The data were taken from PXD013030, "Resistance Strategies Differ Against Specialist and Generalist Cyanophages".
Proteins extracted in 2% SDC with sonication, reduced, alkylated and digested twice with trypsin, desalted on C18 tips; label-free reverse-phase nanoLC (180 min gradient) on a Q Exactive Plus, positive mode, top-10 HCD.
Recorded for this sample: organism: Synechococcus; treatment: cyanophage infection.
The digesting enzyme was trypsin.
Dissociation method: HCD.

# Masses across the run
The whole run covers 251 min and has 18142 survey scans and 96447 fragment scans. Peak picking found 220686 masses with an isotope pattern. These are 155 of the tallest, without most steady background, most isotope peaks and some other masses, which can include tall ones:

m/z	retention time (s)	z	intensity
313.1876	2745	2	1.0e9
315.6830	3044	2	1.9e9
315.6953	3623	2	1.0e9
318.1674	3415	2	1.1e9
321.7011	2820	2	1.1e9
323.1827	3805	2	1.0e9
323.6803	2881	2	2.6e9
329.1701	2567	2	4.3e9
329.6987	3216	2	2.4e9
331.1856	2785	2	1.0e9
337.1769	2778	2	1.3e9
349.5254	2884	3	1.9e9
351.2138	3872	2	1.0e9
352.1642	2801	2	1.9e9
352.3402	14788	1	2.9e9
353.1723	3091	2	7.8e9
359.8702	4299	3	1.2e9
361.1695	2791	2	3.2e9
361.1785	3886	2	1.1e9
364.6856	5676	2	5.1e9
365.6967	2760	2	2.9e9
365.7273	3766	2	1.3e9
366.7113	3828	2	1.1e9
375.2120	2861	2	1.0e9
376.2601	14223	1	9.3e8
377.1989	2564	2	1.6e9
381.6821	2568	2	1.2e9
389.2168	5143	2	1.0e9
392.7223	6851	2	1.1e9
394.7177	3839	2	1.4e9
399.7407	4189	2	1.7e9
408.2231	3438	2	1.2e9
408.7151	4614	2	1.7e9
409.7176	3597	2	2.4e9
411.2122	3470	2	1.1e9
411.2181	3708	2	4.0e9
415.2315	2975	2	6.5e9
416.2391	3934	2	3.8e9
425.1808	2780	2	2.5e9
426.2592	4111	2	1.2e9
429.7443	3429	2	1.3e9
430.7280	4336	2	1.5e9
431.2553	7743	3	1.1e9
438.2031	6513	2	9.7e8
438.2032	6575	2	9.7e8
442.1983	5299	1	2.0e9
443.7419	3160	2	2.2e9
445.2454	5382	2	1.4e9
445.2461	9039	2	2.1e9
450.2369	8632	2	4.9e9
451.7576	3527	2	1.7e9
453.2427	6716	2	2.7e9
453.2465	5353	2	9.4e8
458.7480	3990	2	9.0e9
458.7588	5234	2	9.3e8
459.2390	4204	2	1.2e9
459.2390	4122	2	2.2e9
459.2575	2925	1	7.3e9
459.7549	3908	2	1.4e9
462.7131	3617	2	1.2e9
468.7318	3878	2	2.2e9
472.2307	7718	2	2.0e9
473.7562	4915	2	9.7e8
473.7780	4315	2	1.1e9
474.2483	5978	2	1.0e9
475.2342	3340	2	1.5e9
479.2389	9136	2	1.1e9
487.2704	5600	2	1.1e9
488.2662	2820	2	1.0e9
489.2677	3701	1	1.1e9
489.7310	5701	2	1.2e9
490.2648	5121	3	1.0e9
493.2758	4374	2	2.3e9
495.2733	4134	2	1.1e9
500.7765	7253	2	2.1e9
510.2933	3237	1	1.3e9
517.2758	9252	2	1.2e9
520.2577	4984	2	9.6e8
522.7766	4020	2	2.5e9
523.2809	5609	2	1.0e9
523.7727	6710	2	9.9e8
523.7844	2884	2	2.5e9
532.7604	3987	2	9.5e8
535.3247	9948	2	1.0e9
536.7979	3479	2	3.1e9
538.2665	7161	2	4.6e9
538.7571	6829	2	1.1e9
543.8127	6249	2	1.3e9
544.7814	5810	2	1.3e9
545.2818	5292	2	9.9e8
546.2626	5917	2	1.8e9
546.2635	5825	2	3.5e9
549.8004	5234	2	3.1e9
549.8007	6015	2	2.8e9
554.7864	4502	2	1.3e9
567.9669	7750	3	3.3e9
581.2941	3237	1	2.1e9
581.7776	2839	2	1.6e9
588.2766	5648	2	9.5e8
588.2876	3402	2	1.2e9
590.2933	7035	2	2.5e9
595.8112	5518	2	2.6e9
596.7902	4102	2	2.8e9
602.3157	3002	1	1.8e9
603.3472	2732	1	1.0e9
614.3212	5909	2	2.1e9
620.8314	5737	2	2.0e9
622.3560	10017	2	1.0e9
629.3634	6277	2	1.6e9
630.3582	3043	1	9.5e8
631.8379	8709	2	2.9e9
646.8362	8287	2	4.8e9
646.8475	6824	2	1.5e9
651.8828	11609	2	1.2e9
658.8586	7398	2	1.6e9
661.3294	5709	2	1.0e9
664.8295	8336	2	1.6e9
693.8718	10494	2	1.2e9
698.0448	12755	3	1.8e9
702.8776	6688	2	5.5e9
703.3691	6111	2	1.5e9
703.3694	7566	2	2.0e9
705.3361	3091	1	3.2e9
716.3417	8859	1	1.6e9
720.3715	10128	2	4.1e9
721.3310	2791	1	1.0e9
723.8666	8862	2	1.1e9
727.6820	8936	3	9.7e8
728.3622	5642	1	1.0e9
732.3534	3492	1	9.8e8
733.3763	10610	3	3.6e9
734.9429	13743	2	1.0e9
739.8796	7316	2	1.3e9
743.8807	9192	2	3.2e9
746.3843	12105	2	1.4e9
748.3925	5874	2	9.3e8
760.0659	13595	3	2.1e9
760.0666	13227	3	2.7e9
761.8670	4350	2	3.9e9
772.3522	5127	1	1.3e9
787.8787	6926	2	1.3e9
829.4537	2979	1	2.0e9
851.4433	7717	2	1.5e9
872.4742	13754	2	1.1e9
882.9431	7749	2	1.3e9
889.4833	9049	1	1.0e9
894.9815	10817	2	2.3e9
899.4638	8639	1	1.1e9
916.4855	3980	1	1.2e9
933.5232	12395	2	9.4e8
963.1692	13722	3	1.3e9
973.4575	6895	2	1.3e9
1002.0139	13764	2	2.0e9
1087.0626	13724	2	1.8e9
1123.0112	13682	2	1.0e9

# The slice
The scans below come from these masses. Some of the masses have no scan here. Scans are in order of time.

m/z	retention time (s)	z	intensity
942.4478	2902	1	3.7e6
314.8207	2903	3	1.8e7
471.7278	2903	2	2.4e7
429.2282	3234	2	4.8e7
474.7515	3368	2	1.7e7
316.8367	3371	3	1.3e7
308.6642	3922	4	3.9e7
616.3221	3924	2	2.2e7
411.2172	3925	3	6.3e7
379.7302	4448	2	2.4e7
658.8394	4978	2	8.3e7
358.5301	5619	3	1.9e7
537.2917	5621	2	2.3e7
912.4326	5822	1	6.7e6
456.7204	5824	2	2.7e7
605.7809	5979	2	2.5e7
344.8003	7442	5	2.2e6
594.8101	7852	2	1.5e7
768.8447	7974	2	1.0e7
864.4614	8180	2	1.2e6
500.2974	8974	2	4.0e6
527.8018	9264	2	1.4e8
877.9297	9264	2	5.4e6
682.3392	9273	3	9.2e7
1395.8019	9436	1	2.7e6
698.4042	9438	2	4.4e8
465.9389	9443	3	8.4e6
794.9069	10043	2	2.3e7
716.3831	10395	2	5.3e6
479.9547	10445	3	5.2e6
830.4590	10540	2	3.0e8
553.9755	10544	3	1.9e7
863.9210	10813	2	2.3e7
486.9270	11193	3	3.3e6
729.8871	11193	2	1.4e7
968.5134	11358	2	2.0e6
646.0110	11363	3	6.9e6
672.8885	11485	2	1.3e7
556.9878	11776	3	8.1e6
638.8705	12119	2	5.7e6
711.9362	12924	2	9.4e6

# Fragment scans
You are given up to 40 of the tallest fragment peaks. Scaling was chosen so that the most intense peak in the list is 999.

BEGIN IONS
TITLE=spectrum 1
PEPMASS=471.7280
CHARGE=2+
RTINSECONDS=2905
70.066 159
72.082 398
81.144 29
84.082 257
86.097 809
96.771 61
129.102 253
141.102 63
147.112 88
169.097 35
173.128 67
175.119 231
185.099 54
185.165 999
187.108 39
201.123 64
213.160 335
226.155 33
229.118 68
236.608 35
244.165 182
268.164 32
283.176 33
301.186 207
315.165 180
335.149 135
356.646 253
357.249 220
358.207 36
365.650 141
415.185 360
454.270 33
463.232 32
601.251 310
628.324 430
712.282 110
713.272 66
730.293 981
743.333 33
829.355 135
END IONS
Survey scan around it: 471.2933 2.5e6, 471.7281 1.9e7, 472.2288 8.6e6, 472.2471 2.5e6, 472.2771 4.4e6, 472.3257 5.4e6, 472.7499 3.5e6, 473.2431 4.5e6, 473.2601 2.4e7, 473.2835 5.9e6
Assigned peaks: 175.119: y1+, 335.149: y2+, 601.251: y4+, 730.293: y5+, 365.650: y5++, 829.355: y6+, 415.185: y6++, 213.160: b2+, 712.282: y5-H2O+, 713.272: y5-NH3+, 356.646: y5-H2O++, 185.165: a2+, 201.123: int. VE-CO, 229.118: int. VE, 72.082: immonium V, 86.097: immonium L/I
Interpretation: LVEEHC[Carbamidomethyl]R
Est. probability: 0.99

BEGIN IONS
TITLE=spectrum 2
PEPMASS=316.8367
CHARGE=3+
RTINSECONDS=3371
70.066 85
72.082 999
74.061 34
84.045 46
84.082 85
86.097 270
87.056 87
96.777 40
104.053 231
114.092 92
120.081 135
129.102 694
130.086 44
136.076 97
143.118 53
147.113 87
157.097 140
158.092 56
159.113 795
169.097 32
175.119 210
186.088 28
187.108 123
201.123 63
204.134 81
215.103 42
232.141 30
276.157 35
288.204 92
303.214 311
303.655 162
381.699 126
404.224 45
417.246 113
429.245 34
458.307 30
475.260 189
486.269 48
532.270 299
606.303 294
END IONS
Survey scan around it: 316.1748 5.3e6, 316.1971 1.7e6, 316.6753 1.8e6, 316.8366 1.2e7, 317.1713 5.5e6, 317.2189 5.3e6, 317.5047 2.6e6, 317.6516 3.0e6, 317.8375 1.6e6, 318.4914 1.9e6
Assigned peaks: 175.119: y1+, 303.214: y2+, 475.260: y4+, 606.303: y5+, 303.655: y5++, 381.699: y7++, 187.108: b2+, 158.092: y1-NH3+, 169.097: b2-H2O+, 159.113: a2+, 129.102: int. VG-CO, 157.097: int. VG, 72.082: immonium V, 84.082: immonium K-NH3, 104.053: immonium M
Interpretation: SVGVMGDKR
Est. probability: 0.98

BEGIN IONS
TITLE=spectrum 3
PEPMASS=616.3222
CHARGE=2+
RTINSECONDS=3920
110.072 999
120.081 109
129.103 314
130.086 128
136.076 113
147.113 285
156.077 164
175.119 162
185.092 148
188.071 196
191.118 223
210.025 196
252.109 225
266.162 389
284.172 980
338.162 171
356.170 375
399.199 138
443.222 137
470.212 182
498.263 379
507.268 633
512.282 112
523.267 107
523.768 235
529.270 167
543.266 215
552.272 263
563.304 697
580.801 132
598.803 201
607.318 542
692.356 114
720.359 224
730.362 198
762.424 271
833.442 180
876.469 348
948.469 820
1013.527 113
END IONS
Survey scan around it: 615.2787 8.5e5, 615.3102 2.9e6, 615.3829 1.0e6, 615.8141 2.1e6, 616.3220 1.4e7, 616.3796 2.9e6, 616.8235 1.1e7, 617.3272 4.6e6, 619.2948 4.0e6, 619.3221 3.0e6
Assigned peaks: 147.113: y1+, 284.172: y2+, 399.199: y3+, 512.282: y4+, 762.424: y6+, 876.469: y7+, 1013.527: y8+, 507.268: y8++, 580.801: y9++, 356.170: b3+, 470.212: b4+, 720.359: b6+, 833.442: b7+, 948.469: b8+, 543.266: b9++, 129.103: y1-H2O+, 130.086: y1-NH3+, 266.162: y2-H2O+, 498.263: y8-H2O++, 338.162: b3-H2O+, 191.118: a2+, 607.318: precursor-H2O++, 252.109: int. HN, 110.072: immonium H, 120.081: immonium F
Interpretation: AFHNHLLDHK
Est. probability: 0.99

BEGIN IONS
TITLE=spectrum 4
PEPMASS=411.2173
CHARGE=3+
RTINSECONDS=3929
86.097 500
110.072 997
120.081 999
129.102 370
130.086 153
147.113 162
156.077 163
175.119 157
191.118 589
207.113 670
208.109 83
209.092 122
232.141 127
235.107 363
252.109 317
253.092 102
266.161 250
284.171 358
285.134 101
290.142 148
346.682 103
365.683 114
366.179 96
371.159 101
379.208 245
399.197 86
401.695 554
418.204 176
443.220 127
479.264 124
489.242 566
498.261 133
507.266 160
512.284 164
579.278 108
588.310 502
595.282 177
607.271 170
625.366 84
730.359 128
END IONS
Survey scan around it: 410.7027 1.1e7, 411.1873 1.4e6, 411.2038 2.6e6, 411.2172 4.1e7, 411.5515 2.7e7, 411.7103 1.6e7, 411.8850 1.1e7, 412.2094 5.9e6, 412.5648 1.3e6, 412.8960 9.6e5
Same neutral mass as scan 3, at another charge and at about the same time. Recurring here: scan 3's y1+, y2+, y3+, y4+ and y8++.
Assigned peaks: 147.113: y1+, 284.171: y2+, 399.197: y3+, 512.284: y4+, 625.366: y5+, 507.266: y8++, 607.271: b5+, 129.102: y1-H2O+, 130.086: y1-NH3+, 266.161: y2-H2O+, 498.261: y8-H2O++, 191.118: a2+, 579.278: a5+, 252.109: int. HN, 253.092: int. DH, 285.134: int. FH, 366.179: int. LDH, 479.264: int. HLLD, 86.097: immonium L/I, 110.072: immonium H, 120.081: immonium F
Interpretation: AFHNHLLDHK
Est. probability: 0.99

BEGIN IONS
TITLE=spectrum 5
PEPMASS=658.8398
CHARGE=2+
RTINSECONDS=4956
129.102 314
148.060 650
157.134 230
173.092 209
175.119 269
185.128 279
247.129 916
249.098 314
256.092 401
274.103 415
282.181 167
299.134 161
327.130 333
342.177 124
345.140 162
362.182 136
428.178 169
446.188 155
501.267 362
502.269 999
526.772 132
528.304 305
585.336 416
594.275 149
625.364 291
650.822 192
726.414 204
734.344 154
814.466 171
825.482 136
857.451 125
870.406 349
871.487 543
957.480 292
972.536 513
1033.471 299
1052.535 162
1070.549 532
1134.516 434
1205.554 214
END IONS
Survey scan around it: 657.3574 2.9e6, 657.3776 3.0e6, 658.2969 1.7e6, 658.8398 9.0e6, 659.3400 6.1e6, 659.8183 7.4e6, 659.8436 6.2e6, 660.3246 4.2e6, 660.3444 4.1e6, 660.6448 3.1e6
Assigned peaks: 148.060: y1+, 247.129: y2+, 528.304: y5+, 814.466: y8+, 871.487: y9+, 972.536: y10+, 274.103: b3+, 345.140: b4+, 446.188: b5+, 1070.549: b12+, 256.092: b3-H2O+, 327.130: b4-H2O+, 428.178: b5-H2O+, 1052.535: b12-H2O+, 526.772: b12-H2O++, 157.134: int. AI-CO, 173.092: int. TA, 185.128: int. AI, 282.181: int. PAI
Interpretation: GDTATGGTKPAIVE
Est. probability: 0.99

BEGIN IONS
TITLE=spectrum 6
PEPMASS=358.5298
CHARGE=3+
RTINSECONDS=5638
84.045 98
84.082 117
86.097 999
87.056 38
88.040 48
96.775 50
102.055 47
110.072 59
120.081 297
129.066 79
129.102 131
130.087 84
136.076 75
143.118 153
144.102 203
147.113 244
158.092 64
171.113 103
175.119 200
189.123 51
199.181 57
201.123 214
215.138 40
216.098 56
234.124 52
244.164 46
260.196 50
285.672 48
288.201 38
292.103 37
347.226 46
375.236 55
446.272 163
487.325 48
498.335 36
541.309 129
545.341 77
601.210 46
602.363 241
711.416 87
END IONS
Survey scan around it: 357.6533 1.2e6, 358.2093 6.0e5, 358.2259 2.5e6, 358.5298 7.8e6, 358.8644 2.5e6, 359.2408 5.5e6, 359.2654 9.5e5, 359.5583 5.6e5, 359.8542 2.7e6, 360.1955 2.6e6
Assigned peaks: 147.113: y1+, 260.196: y2+, 347.226: y3+, 541.309: y5+, 711.416: y7+, 216.098: b2+, 129.102: y1-H2O+, 130.087: y1-NH3+, 143.118: int. GI-CO, 171.113: int. GI, 201.123: int. SI, 84.082: immonium K-NH3, 86.097: immonium L/I, 87.056: immonium N, 110.072: immonium H, 120.081: immonium F
Interpretation: TNFGIGHSIK
Est. probability: 0.99

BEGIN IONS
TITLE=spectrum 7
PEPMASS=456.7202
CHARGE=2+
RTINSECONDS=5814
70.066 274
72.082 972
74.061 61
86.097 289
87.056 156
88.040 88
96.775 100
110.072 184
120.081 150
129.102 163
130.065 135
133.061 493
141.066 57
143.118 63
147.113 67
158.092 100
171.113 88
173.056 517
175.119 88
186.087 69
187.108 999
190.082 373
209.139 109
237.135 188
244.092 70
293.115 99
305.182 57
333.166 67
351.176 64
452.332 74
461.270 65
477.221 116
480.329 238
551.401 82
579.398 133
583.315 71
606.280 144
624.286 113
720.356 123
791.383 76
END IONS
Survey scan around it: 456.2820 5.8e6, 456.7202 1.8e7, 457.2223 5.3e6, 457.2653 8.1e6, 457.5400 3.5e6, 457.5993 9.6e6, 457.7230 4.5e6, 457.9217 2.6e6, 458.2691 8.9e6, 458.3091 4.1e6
Assigned peaks: 133.061: y1+, 190.082: y2+, 237.135: b2+, 351.176: b3+, 624.286: b5+, 173.056: y2-NH3+, 333.166: b3-H2O+, 606.280: b5-H2O+, 209.139: a2+, 187.108: int. SV, 72.082: immonium V, 87.056: immonium N, 110.072: immonium H
Interpretation: HVNWSVGN
Est. probability: 0.99

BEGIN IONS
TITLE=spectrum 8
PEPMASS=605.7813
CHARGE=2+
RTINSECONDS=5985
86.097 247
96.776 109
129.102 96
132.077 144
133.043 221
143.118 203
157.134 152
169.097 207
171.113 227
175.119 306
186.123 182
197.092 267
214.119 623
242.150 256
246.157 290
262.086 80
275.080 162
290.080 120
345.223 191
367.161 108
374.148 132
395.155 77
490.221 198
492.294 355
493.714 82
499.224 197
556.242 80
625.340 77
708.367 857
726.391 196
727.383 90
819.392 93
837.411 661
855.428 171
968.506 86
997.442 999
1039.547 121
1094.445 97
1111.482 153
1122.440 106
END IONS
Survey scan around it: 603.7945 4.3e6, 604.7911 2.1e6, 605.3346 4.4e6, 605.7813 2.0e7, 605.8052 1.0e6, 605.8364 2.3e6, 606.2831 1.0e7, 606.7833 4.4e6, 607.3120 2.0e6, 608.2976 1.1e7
Assigned peaks: 175.119: y1+, 246.157: y2+, 345.223: y3+, 492.294: y4+, 708.367: y6+, 837.411: y7+, 997.442: y8+, 499.224: y8++, 1111.482: y9+, 556.242: y9++, 214.119: b2+, 374.148: b3+, 819.392: y7-H2O+, 490.221: y8-H2O++, 197.092: b2-NH3+, 186.123: a2+, 143.118: int. VA-CO, 171.113: int. VA, 262.086: int. C[Carbamidomethyl]E-CO, 275.080: int. NC[Carbamidomethyl], 290.080: int. C[Carbamidomethyl]E, 133.043: immonium C(cam)
Interpretation: VNC[Carbamidomethyl]ETDFVAR
Est. probability: 0.99

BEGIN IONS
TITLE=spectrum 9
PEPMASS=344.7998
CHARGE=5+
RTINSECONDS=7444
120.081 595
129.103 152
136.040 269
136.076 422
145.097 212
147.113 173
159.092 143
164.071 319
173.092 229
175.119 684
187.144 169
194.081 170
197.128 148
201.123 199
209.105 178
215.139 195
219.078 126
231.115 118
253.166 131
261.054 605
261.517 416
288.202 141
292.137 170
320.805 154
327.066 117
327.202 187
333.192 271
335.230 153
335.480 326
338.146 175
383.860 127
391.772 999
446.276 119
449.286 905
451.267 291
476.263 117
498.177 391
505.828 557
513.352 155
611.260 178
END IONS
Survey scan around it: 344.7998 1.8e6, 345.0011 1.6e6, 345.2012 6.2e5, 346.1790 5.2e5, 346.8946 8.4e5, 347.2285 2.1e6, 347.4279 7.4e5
Assigned peaks: 175.119: y1+, 513.352: y4+, 335.230: y5++, 391.772: y6++, 261.517: y6+++, 449.286: y7++, 505.828: y8++, 338.146: int. AHE, 498.177: int. AHEC[Carbamidomethyl]
Interpretation: VAHEC[Carbamidomethyl]ILDLRPLKR
Est. probability: 0.90

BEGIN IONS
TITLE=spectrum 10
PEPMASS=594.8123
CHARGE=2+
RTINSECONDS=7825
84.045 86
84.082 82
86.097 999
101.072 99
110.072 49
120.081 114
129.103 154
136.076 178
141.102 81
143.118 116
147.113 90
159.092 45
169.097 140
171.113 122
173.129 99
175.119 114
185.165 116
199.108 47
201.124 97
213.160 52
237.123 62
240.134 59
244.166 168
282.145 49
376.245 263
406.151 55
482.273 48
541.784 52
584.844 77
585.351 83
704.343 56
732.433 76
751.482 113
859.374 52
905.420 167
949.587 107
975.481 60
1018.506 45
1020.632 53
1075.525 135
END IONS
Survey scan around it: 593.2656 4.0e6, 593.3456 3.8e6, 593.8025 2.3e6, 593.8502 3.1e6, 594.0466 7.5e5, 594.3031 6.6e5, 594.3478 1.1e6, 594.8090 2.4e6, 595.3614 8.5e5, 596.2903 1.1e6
Assigned peaks: 147.113: y1+, 905.420: y8+, 1018.506: y9+, 1075.525: y10+, 171.113: b2+, 129.103: y1-H2O+, 143.118: a2+, 84.082: immonium K-NH3, 86.097: immonium L/I
Interpretation: IGLSDNDVLDK
Est. probability: 0.80
Next best: none of these, 0.20

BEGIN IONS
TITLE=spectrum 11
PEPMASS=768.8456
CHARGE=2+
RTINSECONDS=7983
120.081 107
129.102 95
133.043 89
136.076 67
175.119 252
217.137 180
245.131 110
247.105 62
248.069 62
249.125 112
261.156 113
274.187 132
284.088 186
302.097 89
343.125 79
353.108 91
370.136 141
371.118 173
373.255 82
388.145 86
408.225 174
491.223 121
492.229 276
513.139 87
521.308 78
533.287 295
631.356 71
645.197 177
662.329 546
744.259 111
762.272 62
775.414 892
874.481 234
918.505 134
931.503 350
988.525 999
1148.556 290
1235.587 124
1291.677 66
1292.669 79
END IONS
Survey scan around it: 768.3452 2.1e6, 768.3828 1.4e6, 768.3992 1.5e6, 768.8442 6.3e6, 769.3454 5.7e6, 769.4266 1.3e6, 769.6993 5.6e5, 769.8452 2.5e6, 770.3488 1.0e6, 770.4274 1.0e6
Assigned peaks: 175.119: y1+, 274.187: y2+, 373.255: y3+, 533.287: y4+, 662.329: y5+, 775.414: y6+, 874.481: y7+, 931.503: y8+, 988.525: y9+, 1148.556: y10+, 1235.587: y11+, 302.097: b3+, 762.272: b8+, 284.088: b3-H2O+, 371.118: b4-H2O+, 645.197: b7-H2O+, 744.259: b8-H2O+, 248.069: int. SC[Carbamidomethyl], 133.043: immonium C(cam)
Interpretation: EGDSC[Carbamidomethyl]GGVIEC[Carbamidomethyl]VVR
Est. probability: 0.99

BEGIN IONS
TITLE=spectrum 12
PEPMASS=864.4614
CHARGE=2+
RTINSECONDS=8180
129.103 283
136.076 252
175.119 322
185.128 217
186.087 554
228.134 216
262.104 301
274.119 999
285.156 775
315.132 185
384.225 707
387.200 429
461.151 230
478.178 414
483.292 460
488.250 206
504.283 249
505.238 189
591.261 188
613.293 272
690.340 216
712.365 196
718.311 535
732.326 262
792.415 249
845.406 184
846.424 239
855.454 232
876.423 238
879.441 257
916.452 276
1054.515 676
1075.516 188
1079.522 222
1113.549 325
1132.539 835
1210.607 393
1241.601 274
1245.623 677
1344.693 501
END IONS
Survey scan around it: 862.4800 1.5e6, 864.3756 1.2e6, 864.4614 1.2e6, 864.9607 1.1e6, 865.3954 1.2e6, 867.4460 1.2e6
Assigned peaks: 690.340: y7+, 876.423: y8+, 1075.516: y10+, 1132.539: y11+, 1245.623: y12+, 1344.693: y13+, 186.087: b2+, 285.156: b3+, 384.225: b4+, 483.292: b5+, 129.103: y1-H2O+, 855.454: precursor-H2O++
Interpretation: ANVVVIGAQWGDEGKGK
Est. probability: 0.99

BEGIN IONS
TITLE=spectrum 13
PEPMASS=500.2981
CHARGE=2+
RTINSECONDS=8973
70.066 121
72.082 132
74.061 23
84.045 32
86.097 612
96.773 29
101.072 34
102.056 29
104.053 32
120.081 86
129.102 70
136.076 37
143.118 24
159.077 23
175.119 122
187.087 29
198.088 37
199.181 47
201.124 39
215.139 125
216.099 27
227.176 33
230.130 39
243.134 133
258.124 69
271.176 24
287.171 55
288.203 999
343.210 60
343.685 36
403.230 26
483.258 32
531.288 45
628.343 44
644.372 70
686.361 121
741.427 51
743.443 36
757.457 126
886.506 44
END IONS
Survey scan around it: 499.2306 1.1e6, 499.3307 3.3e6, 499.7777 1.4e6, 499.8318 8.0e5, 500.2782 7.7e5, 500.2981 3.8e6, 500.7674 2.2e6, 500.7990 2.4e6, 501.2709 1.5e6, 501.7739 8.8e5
Assigned peaks: 175.119: y1+, 288.203: y2+, 403.230: y3+, 531.288: y4+, 644.372: y5+, 757.457: y6+, 886.506: y7+, 243.134: b2+, 271.176: y2-NH3+, 215.139: a2+, 199.181: int. IL-CO, 227.176: int. IL, 84.045: immonium E-H2O, 86.097: immonium L/I, 101.072: immonium Q, 102.056: immonium E
Interpretation: IEILQDLR
Est. probability: 0.50
Next best: IEIIQDLR, 0.50

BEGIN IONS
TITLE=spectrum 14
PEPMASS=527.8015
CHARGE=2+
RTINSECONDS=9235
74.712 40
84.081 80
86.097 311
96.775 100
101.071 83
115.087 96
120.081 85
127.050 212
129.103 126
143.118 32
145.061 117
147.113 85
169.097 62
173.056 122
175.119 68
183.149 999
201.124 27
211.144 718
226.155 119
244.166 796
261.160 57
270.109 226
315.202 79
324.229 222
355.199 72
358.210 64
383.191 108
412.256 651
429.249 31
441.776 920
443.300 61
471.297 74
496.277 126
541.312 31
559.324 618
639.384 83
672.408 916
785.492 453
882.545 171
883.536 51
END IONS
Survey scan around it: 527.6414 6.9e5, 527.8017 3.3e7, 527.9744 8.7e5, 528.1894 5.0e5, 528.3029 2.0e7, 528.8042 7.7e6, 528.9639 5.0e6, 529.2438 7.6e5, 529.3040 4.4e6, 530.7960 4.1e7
Assigned peaks: 147.113: y1+, 244.166: y2+, 315.202: y3+, 412.256: y4+, 559.324: y5+, 672.408: y6+, 785.492: y7+, 882.545: y8+, 441.776: y8++, 173.056: b2+, 270.109: b3+, 383.191: b4+, 496.277: b5+, 129.103: y1-H2O+, 226.155: y2-H2O+, 145.061: a2+, 355.199: a4+, 169.097: int. PA, 183.149: int. PL-CO, 211.144: int. PL, 261.160: int. LF, 324.229: int. PLL, 358.210: int. LFP, 429.249: int. LFPA, 471.297: int. PLLF, 639.384: int. PLLFPA, 84.081: immonium K-NH3, 86.097: immonium L/I, 120.081: immonium F
Interpretation: GDPLLFPAPK
Est. probability: 0.70
Next best: GDPILFPAPK, 0.30

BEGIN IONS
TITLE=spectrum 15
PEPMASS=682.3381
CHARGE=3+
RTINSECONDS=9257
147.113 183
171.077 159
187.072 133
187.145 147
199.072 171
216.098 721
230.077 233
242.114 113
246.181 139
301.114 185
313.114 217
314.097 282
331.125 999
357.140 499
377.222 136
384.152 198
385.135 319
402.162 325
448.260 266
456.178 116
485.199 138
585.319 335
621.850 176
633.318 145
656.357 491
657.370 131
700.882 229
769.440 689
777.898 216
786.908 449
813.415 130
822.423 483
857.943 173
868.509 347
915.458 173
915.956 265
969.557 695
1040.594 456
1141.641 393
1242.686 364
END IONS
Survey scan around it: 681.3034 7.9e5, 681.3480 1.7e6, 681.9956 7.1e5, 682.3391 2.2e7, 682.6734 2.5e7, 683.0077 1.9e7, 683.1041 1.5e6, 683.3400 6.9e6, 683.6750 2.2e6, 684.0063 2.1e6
Assigned peaks: 147.113: y1+, 246.181: y2+, 377.222: y3+, 448.260: y4+, 585.319: y5+, 656.357: y6+, 769.440: y7+, 868.509: y8+, 969.557: y9+, 1040.594: y10+, 1141.641: y11+, 1242.686: y12+, 621.850: y12++, 700.882: y14++, 786.908: y16++, 822.423: y17++, 857.943: y18++, 915.458: y19++, 216.098: b2+, 331.125: b3+, 402.162: b4+, 777.898: y16-H2O++, 813.415: y17-H2O++, 199.072: b2-NH3+, 313.114: b3-H2O+, 314.097: b3-NH3+, 384.152: b4-H2O+, 385.135: b4-NH3+, 456.178: b5-NH3+, 187.072: int. DA, 230.077: int. ND, 301.114: int. NDA, 915.956: y19++ M+1
Interpretation: TNDAAGDGTTTATVLAHAMVK
Est. probability: 0.99

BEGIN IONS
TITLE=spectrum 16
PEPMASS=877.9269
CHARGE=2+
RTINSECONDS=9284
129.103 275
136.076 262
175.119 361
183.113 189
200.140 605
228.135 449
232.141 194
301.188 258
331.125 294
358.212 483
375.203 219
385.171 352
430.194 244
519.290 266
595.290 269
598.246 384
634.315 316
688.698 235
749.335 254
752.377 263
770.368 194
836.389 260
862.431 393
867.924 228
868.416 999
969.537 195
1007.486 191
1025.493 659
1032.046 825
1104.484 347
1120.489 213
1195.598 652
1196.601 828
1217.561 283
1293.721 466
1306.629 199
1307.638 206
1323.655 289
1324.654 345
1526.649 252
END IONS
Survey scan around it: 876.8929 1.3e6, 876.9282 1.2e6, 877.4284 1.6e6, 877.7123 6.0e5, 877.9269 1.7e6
Assigned peaks: no assignments
Interpretation: no confident match

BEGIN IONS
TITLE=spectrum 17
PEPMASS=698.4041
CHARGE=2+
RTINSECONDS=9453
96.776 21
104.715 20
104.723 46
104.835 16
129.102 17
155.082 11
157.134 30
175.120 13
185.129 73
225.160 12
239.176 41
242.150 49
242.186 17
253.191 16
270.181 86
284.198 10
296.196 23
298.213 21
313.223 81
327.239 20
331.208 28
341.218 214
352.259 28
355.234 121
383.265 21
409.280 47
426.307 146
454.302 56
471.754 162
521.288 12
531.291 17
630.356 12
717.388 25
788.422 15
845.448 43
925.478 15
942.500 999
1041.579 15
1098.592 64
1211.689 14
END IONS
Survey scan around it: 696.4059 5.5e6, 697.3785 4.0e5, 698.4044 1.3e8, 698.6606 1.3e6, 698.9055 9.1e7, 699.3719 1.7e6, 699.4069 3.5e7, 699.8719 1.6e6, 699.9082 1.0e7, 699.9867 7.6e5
Assigned peaks: 175.120: y1+, 331.208: y3+, 531.291: y5+, 630.356: y6+, 717.388: y7+, 788.422: y8+, 845.448: y9+, 942.500: y10+, 471.754: y10++, 521.288: y11++, 1098.592: y12+, 185.129: b2+, 298.213: b3+, 355.234: b4+, 454.302: b5+, 925.478: y10-NH3+, 157.134: a2+, 327.239: a4+, 426.307: a5+, 155.082: int. PG, 242.150: int. ALG, 270.181: int. LGV, 341.218: int. ALGV
Interpretation: LALGVPGASVAEGVR
Est. probability: 0.99

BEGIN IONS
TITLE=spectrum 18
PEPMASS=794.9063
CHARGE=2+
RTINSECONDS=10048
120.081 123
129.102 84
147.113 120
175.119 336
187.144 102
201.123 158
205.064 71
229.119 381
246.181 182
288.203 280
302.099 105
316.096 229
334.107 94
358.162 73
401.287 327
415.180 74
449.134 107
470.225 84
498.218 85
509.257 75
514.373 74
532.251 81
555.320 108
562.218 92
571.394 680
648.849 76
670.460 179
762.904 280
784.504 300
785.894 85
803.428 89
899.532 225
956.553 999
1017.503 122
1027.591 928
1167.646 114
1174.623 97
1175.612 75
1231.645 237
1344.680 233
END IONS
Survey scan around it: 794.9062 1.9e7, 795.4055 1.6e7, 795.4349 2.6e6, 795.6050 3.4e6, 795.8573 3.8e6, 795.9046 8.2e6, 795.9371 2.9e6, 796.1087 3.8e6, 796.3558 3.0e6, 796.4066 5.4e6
Assigned peaks: 175.119: y1+, 288.203: y2+, 401.287: y3+, 514.373: y4+, 571.394: y5+, 670.460: y6+, 784.504: y7+, 899.532: y8+, 956.553: y9+, 1027.591: y10+, 1174.623: y11+, 1231.645: y12+, 229.119: b2+, 358.162: b3+, 415.180: b4+, 562.218: b5+, 1167.646: y12-CH4SO+, 498.218: b5-CH4SO+, 201.123: a2+, 762.904: precursor-CH4SO++, 785.894: precursor-H2O++, 205.064: int. GM[Oxidation], 302.099: int. DEG, 316.096: int. EGM[Oxidation]-H2O, 334.107: int. EGM[Oxidation], 449.134: int. DEGM[Oxidation]
Interpretation: LDEGM[Oxidation]AGDNVGLLLR
Est. probability: 0.99

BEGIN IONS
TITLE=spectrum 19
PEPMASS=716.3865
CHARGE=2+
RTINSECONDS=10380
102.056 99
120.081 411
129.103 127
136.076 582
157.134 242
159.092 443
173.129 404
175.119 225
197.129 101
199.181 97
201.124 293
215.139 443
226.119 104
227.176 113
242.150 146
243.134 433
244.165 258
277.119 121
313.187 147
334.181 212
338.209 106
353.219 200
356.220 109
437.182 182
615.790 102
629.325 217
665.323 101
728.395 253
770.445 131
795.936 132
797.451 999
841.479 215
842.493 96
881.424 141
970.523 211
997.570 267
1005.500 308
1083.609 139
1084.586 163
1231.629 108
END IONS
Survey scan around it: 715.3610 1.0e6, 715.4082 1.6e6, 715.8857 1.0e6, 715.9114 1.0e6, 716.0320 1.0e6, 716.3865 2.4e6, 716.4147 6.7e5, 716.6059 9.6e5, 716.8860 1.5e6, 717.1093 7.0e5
Assigned peaks: no assignments
Interpretation: unknown

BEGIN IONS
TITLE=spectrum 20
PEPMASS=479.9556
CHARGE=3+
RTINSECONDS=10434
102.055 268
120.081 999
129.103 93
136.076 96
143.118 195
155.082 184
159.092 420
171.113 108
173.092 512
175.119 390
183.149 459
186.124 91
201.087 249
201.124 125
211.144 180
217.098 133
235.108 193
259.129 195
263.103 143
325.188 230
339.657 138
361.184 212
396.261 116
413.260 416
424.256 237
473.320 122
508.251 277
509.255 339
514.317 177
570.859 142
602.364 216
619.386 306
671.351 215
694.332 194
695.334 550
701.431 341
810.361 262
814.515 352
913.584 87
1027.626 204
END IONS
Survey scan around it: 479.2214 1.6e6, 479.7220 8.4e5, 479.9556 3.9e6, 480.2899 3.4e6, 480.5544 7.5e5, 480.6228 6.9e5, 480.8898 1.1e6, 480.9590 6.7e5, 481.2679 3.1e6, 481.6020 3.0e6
Assigned peaks: 175.119: y1+, 473.320: y4+, 602.364: y5+, 701.431: y6+, 814.515: y7+, 913.584: y8+, 1027.626: y9+, 514.317: y9++, 570.859: y10++, 619.386: y11++, 413.260: y11+++, 201.087: b2+, 173.092: a2+, 325.188: int. PLN, 424.256: int. PLNV, 102.055: immonium E
Interpretation: AEPLNVIVEAVKR
Est. probability: 0.99

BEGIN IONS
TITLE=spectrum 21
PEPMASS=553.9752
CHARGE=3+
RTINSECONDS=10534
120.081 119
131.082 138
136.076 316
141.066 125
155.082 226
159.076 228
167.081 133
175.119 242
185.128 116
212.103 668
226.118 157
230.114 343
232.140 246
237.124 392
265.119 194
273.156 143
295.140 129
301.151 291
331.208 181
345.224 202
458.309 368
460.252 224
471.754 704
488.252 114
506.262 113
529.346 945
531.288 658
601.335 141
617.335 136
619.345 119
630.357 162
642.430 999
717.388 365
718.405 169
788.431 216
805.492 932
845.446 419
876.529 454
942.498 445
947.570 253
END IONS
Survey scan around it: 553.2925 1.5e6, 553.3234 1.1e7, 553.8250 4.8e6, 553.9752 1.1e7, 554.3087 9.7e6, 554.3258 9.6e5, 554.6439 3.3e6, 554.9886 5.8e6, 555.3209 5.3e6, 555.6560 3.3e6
Relative to scan 17, the neutral mass is about 264.11 Da heavier. The peaks in common include that scan's y3+, y5+, y6+, y7+, y8+, y9+, y10+ and y10++. Moved by the same mass: scan 17's b4+ to 619.345 (b6+ here), b5+ to 718.405 (b7+ here).
Assigned peaks: 175.119: y1+, 331.208: y3+, 460.252: y4+, 531.288: y5+, 630.357: y6+, 717.388: y7+, 788.431: y8+, 845.446: y9+, 942.498: y10+, 471.754: y10++, 265.119: b2+, 619.345: b6+, 718.405: b7+, 601.335: b6-H2O+, 237.124: a2+, 226.118: int. PGA, 136.076: immonium Y
Interpretation: TYLALGVPGASVAEGVR
Est. probability: 0.95

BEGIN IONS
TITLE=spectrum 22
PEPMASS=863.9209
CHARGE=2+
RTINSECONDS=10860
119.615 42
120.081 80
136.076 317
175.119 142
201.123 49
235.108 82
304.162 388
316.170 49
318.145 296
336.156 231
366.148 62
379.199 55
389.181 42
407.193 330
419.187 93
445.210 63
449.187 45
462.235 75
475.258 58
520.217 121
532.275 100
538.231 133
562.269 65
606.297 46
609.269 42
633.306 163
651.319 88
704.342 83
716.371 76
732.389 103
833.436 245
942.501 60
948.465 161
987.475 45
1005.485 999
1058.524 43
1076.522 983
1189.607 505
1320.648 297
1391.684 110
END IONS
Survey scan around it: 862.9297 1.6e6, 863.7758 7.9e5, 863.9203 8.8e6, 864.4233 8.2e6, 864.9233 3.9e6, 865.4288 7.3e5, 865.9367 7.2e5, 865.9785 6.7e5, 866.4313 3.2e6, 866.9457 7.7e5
Assigned peaks: 175.119: y1+, 304.162: y2+, 419.187: y3+, 532.275: y4+, 732.389: y6+, 833.436: y7+, 948.465: y8+, 1005.485: y9+, 1076.522: y10+, 1189.607: y11+, 1320.648: y12+, 1391.684: y13+, 336.156: b3+, 407.193: b4+, 538.231: b5+, 651.319: b6+, 987.475: y9-H2O+, 318.145: b3-H2O+, 389.181: b4-H2O+, 520.217: b5-H2O+, 633.306: b6-H2O+, 704.342: b7-H2O+, 379.199: a4+, 201.123: int. SI, 235.108: int. YA, 316.170: int. AML, 366.148: int. YAM, 136.076: immonium Y
Interpretation: ATYAMLAGDTSILDER
Est. probability: 0.98

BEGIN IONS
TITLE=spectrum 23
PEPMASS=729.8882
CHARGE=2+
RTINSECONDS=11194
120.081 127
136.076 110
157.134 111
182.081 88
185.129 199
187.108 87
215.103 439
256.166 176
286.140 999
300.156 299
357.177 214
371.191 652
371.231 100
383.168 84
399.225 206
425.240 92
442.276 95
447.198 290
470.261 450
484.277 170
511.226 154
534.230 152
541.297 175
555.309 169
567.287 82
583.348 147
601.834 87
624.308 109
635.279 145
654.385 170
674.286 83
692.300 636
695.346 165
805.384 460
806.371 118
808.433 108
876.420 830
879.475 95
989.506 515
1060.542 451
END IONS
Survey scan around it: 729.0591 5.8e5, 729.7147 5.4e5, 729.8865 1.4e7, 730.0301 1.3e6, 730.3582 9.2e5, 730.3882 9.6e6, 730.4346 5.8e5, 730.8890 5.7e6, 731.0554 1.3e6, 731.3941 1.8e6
Assigned peaks: 182.081: y1+, 447.198: y4+, 534.230: y5+, 635.279: y6+, 692.300: y7+, 805.384: y8+, 876.420: y9+, 989.506: y10+, 1060.542: y11+, 215.103: b2+, 286.140: b3+, 399.225: b4+, 470.261: b5+, 583.348: b6+, 654.385: b7+, 674.286: y7-H2O+, 187.108: a2+, 371.231: a4+, 157.134: int. AL-CO, 185.129: int. AL, 256.166: int. ALA, 300.156: int. DAL, 371.191: int. DALA, 383.168: int. GTSH, 136.076: immonium Y
Interpretation: VDALAIAIGTSHGAY
Est. probability: 0.99

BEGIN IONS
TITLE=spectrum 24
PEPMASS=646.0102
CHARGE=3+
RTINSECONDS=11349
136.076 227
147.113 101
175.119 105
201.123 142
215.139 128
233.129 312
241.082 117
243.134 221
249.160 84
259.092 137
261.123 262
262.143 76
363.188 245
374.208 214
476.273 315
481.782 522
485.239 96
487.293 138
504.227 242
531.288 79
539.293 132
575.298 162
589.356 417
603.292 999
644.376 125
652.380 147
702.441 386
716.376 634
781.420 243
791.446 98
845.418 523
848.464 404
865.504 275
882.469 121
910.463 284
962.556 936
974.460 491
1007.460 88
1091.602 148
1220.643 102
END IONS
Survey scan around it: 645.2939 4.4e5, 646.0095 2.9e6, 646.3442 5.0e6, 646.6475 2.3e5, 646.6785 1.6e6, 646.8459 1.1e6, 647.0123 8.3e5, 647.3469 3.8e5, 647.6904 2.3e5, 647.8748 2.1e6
Assigned peaks: 147.113: y1+, 262.143: y2+, 363.188: y3+, 476.273: y4+, 589.356: y5+, 702.441: y6+, 865.504: y7+, 962.556: y8+, 481.782: y8++, 1091.602: y9+, 1220.643: y10+, 504.227: b4+, 603.292: b5+, 716.376: b6+, 845.418: b7+, 974.460: b8+, 539.293: b5-CH4SO+, 652.380: b6-CH4SO+, 781.420: b7-CH4SO+, 910.463: b8-CH4SO+, 575.298: a5+, 215.139: int. LT, 233.129: int. PY-CO, 241.082: int. EE-H2O, 243.134: int. LE, 259.092: int. EE, 261.123: int. PY, 374.208: int. PYI, 487.293: int. PYIL, 136.076: immonium Y
Interpretation: RM[Oxidation]EAVLEEPYILLTDK
Est. probability: 0.99

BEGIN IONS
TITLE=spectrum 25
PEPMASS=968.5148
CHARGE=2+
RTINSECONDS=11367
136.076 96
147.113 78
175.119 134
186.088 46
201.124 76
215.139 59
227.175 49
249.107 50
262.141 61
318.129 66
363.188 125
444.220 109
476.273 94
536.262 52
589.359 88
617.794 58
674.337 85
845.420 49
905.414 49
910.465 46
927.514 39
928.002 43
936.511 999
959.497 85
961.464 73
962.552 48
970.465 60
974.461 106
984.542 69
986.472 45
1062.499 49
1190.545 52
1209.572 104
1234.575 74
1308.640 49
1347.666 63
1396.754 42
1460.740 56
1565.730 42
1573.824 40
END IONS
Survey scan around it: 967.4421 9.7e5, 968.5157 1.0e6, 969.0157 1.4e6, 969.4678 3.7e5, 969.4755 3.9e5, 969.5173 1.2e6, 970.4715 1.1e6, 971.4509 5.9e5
The same neutral mass as scan 24, at another charge and at about the same time. Recurring here: scan 24's b7+, b8+, y1+, y2+, y3+, y4+, y5+ and y8+.
Assigned peaks: 147.113: y1+, 262.141: y2+, 363.188: y3+, 476.273: y4+, 589.359: y5+, 962.552: y8+, 845.420: b7+, 974.461: b8+, 536.262: b9++, 1234.575: b10+, 617.794: b10++, 1347.666: b11+, 674.337: b11++, 1460.740: b12+, 1573.824: b13+, 910.465: b8-CH4SO+, 1396.754: b12-CH4SO+, 936.511: precursor-CH4SO++, 959.497: precursor-H2O++, 136.076: immonium Y
Interpretation: RM[Oxidation]EAVLEEPYILLTDK
Est. probability: 0.99

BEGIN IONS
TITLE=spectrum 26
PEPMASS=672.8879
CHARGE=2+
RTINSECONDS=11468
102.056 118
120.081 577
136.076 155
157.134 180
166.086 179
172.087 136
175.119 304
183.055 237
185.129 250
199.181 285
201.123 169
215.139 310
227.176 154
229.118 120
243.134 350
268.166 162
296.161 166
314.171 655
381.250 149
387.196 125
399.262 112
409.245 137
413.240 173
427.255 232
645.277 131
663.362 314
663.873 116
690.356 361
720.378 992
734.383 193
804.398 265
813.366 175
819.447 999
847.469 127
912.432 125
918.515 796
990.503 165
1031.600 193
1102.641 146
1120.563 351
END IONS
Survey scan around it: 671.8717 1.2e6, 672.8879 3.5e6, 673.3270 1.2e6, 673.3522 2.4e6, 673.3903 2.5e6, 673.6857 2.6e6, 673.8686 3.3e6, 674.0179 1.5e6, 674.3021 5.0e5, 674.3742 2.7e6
Assigned peaks: 175.119: y1+, 663.362: y6+, 720.378: y7+, 819.447: y8+, 918.515: y9+, 1031.600: y10+, 1102.641: y11+, 243.134: b2+, 314.171: b3+, 427.255: b4+, 296.161: b3-H2O+, 409.245: b4-H2O+, 102.056: a1+, 215.139: a2+, 399.262: a4+, 157.134: int. LA-CO, 185.129: int. LA, 120.081: immonium F
Interpretation: ELAIVVGGGNIFR
Est. probability: 0.99

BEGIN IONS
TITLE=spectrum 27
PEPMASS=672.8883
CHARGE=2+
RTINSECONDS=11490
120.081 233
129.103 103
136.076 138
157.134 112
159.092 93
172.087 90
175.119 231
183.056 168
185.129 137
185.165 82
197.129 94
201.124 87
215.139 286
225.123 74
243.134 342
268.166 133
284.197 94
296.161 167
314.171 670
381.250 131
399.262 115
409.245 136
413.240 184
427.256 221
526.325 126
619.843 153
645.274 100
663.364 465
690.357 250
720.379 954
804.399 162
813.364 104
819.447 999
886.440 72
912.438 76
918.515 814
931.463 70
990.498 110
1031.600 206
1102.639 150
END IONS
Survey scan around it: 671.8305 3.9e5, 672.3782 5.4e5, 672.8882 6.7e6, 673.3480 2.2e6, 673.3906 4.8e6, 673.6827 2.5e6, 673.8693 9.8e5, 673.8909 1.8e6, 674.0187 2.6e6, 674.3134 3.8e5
Same precursor as scan 26 and at about the same time. Shared peaks include scan 26's b4+, y1+, y6+, y7+, y8+, y9+, y10+ and y11+.
Assigned peaks: 175.119: y1+, 663.364: y6+, 720.379: y7+, 819.447: y8+, 918.515: y9+, 1031.600: y10+, 1102.639: y11+, 243.134: b2+, 314.171: b3+, 427.256: b4+, 526.325: b5+, 225.123: b2-H2O+, 296.161: b3-H2O+, 409.245: b4-H2O+, 215.139: a2+, 399.262: a4+, 157.134: int. LA-CO, 185.129: int. LA, 284.197: int. AIV, 120.081: immonium F
Interpretation: ELAIVVGGGNIFR
Est. probability: 0.99

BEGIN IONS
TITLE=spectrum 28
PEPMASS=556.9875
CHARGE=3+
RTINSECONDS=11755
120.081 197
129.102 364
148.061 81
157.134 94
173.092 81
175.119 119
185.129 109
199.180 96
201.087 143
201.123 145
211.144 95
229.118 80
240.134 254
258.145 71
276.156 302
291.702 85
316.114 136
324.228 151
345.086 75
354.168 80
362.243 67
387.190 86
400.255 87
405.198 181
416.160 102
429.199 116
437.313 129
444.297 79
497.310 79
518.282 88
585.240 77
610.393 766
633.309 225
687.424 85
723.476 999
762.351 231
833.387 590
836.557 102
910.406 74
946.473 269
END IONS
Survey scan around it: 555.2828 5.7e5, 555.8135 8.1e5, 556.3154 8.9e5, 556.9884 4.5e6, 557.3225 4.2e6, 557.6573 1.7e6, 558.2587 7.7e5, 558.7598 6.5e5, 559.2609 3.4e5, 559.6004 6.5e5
Assigned peaks: 148.061: y1+, 276.156: y2+, 405.198: y3+, 518.282: y4+, 633.309: y5+, 762.351: y6+, 833.387: y7+, 946.473: y8+, 497.310: b5+, 610.393: b6+, 723.476: b7+, 362.243: b7++, 836.557: b8+, 258.145: y2-H2O+, 387.190: y3-H2O+, 157.134: int. IA-CO, 173.092: int. AE-CO, 185.129: int. IA, 201.087: int. AE, 201.123: int. DI-CO, 211.144: int. PL, 229.118: int. DI, 316.114: int. AED, 324.228: int. PLL, 429.199: int. IAED, 437.313: int. PLLI
Interpretation: TGKPLLIIAEDIEKE
Est. probability: 0.99

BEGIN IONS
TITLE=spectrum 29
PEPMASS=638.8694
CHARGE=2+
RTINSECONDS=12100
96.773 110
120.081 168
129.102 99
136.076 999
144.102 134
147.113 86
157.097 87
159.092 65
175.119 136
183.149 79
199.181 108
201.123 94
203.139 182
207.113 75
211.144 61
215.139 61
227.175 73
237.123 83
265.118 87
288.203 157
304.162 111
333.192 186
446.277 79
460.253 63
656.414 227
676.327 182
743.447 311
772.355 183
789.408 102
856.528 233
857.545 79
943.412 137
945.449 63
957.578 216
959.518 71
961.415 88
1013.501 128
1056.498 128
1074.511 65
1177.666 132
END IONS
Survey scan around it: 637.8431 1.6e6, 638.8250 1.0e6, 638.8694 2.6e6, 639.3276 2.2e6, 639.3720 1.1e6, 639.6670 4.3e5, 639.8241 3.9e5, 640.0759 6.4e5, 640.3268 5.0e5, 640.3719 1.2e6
Assigned peaks: no assignments
Interpretation: no confident match

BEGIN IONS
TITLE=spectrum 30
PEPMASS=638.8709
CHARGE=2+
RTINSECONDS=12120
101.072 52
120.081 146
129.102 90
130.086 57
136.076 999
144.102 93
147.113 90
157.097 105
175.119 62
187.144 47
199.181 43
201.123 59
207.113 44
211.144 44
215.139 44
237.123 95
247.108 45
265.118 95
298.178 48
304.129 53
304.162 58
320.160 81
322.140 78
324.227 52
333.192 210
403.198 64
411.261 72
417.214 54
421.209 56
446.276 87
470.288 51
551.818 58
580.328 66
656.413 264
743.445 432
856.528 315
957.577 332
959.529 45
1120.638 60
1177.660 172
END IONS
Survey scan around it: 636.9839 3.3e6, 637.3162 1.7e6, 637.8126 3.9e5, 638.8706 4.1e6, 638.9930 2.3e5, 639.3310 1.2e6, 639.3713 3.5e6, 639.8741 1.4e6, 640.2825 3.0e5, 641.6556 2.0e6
Assigned peaks: 147.113: y1+, 333.192: y2+, 446.276: y3+, 656.413: y5+, 743.445: y6+, 856.528: y7+, 957.577: y8+, 1120.638: y9+, 1177.660: y10+, 157.097: b2+, 320.160: b3+, 421.209: b4+, 130.086: y1-NH3+, 470.288: y8-H2O++, 551.818: y9-H2O++, 580.328: y10-H2O++, 403.198: b4-H2O+, 129.102: a2+, 187.144: int. TL-CO, 201.123: int. LS, 211.144: int. PL, 215.139: int. TL, 237.123: int. YT-CO, 247.108: int. YT-H2O, 265.118: int. YT, 298.178: int. LSP, 304.129: int. GYT-H2O, 322.140: int. GYT, 324.227: int. PLL, 411.261: int. LSPL, 136.076: immonium Y
Interpretation: VGYTLSPLLWK
Est. probability: 0.99

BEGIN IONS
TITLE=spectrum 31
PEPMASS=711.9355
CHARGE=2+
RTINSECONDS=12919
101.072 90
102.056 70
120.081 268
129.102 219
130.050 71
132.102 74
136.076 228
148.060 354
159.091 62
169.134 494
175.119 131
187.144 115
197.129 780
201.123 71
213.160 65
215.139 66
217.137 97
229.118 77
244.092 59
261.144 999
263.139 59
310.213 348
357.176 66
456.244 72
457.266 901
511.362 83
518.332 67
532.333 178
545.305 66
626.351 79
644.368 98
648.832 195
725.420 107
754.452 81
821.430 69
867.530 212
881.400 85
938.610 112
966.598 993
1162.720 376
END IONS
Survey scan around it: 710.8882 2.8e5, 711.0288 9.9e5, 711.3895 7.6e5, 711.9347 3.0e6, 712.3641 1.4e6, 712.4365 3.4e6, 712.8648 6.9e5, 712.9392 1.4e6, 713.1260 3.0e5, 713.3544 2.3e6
Assigned peaks: 148.060: y1+, 261.144: y2+, 457.266: y4+, 511.362: b5+, 754.452: b7+, 867.530: b8+, 966.598: b9+, 532.333: b10++, 1162.720: b11+, 130.050: y1-H2O+, 938.610: a9+, 169.134: int. VP-CO, 197.129: int. VP, 201.123: int. DL-CO, 213.160: int. LV, 229.118: int. DL, 244.092: int. QD, 310.213: int. LVP, 357.176: int. QDL, 456.244: int. LVQD, 101.072: immonium Q, 102.056: immonium E
Interpretation: KIGLVQDLVPVLE
Est. probability: 0.99

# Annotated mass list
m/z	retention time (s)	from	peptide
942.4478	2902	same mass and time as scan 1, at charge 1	LVEEHC[Carbamidomethyl]R
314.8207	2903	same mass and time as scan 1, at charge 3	LVEEHC[Carbamidomethyl]R
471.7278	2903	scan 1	LVEEHC[Carbamidomethyl]R
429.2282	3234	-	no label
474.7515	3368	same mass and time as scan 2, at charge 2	SVGVMGDKR
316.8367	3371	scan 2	SVGVMGDKR
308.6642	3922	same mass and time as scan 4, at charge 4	AFHNHLLDHK
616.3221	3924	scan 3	AFHNHLLDHK
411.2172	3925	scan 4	AFHNHLLDHK
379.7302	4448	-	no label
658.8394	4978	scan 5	GDTATGGTKPAIVE
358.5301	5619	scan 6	TNFGIGHSIK
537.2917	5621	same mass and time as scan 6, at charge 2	TNFGIGHSIK
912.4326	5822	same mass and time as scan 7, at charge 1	HVNWSVGN
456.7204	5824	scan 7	HVNWSVGN
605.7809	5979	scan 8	VNC[Carbamidomethyl]ETDFVAR
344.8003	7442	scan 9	VAHEC[Carbamidomethyl]ILDLRPLKR
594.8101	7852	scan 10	IGLSDNDVLDK (uncertain)
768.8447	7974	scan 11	EGDSC[Carbamidomethyl]GGVIEC[Carbamidomethyl]VVR
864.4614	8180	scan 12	ANVVVIGAQWGDEGKGK
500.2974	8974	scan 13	IEILQDLR (I or L uncertain)
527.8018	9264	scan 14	GDPLLFPAPK (I or L uncertain)
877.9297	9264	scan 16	no label
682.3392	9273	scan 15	TNDAAGDGTTTATVLAHAMVK
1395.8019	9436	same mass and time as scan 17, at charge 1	LALGVPGASVAEGVR
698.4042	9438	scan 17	LALGVPGASVAEGVR
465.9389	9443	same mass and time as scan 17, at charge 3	LALGVPGASVAEGVR
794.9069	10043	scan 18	LDEGM[Oxidation]AGDNVGLLLR
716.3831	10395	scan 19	no label
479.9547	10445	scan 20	AEPLNVIVEAVKR
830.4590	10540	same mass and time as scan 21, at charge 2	TYLALGVPGASVAEGVR
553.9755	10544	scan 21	TYLALGVPGASVAEGVR
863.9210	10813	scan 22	ATYAMLAGDTSILDER
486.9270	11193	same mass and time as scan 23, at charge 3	VDALAIAIGTSHGAY
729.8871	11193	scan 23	VDALAIAIGTSHGAY
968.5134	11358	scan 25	RM[Oxidation]EAVLEEPYILLTDK
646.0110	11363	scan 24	RM[Oxidation]EAVLEEPYILLTDK
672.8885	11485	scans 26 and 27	ELAIVVGGGNIFR
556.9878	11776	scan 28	TGKPLLIIAEDIEKE
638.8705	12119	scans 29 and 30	VGYTLSPLLWK
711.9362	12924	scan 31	KIGLVQDLVPVLE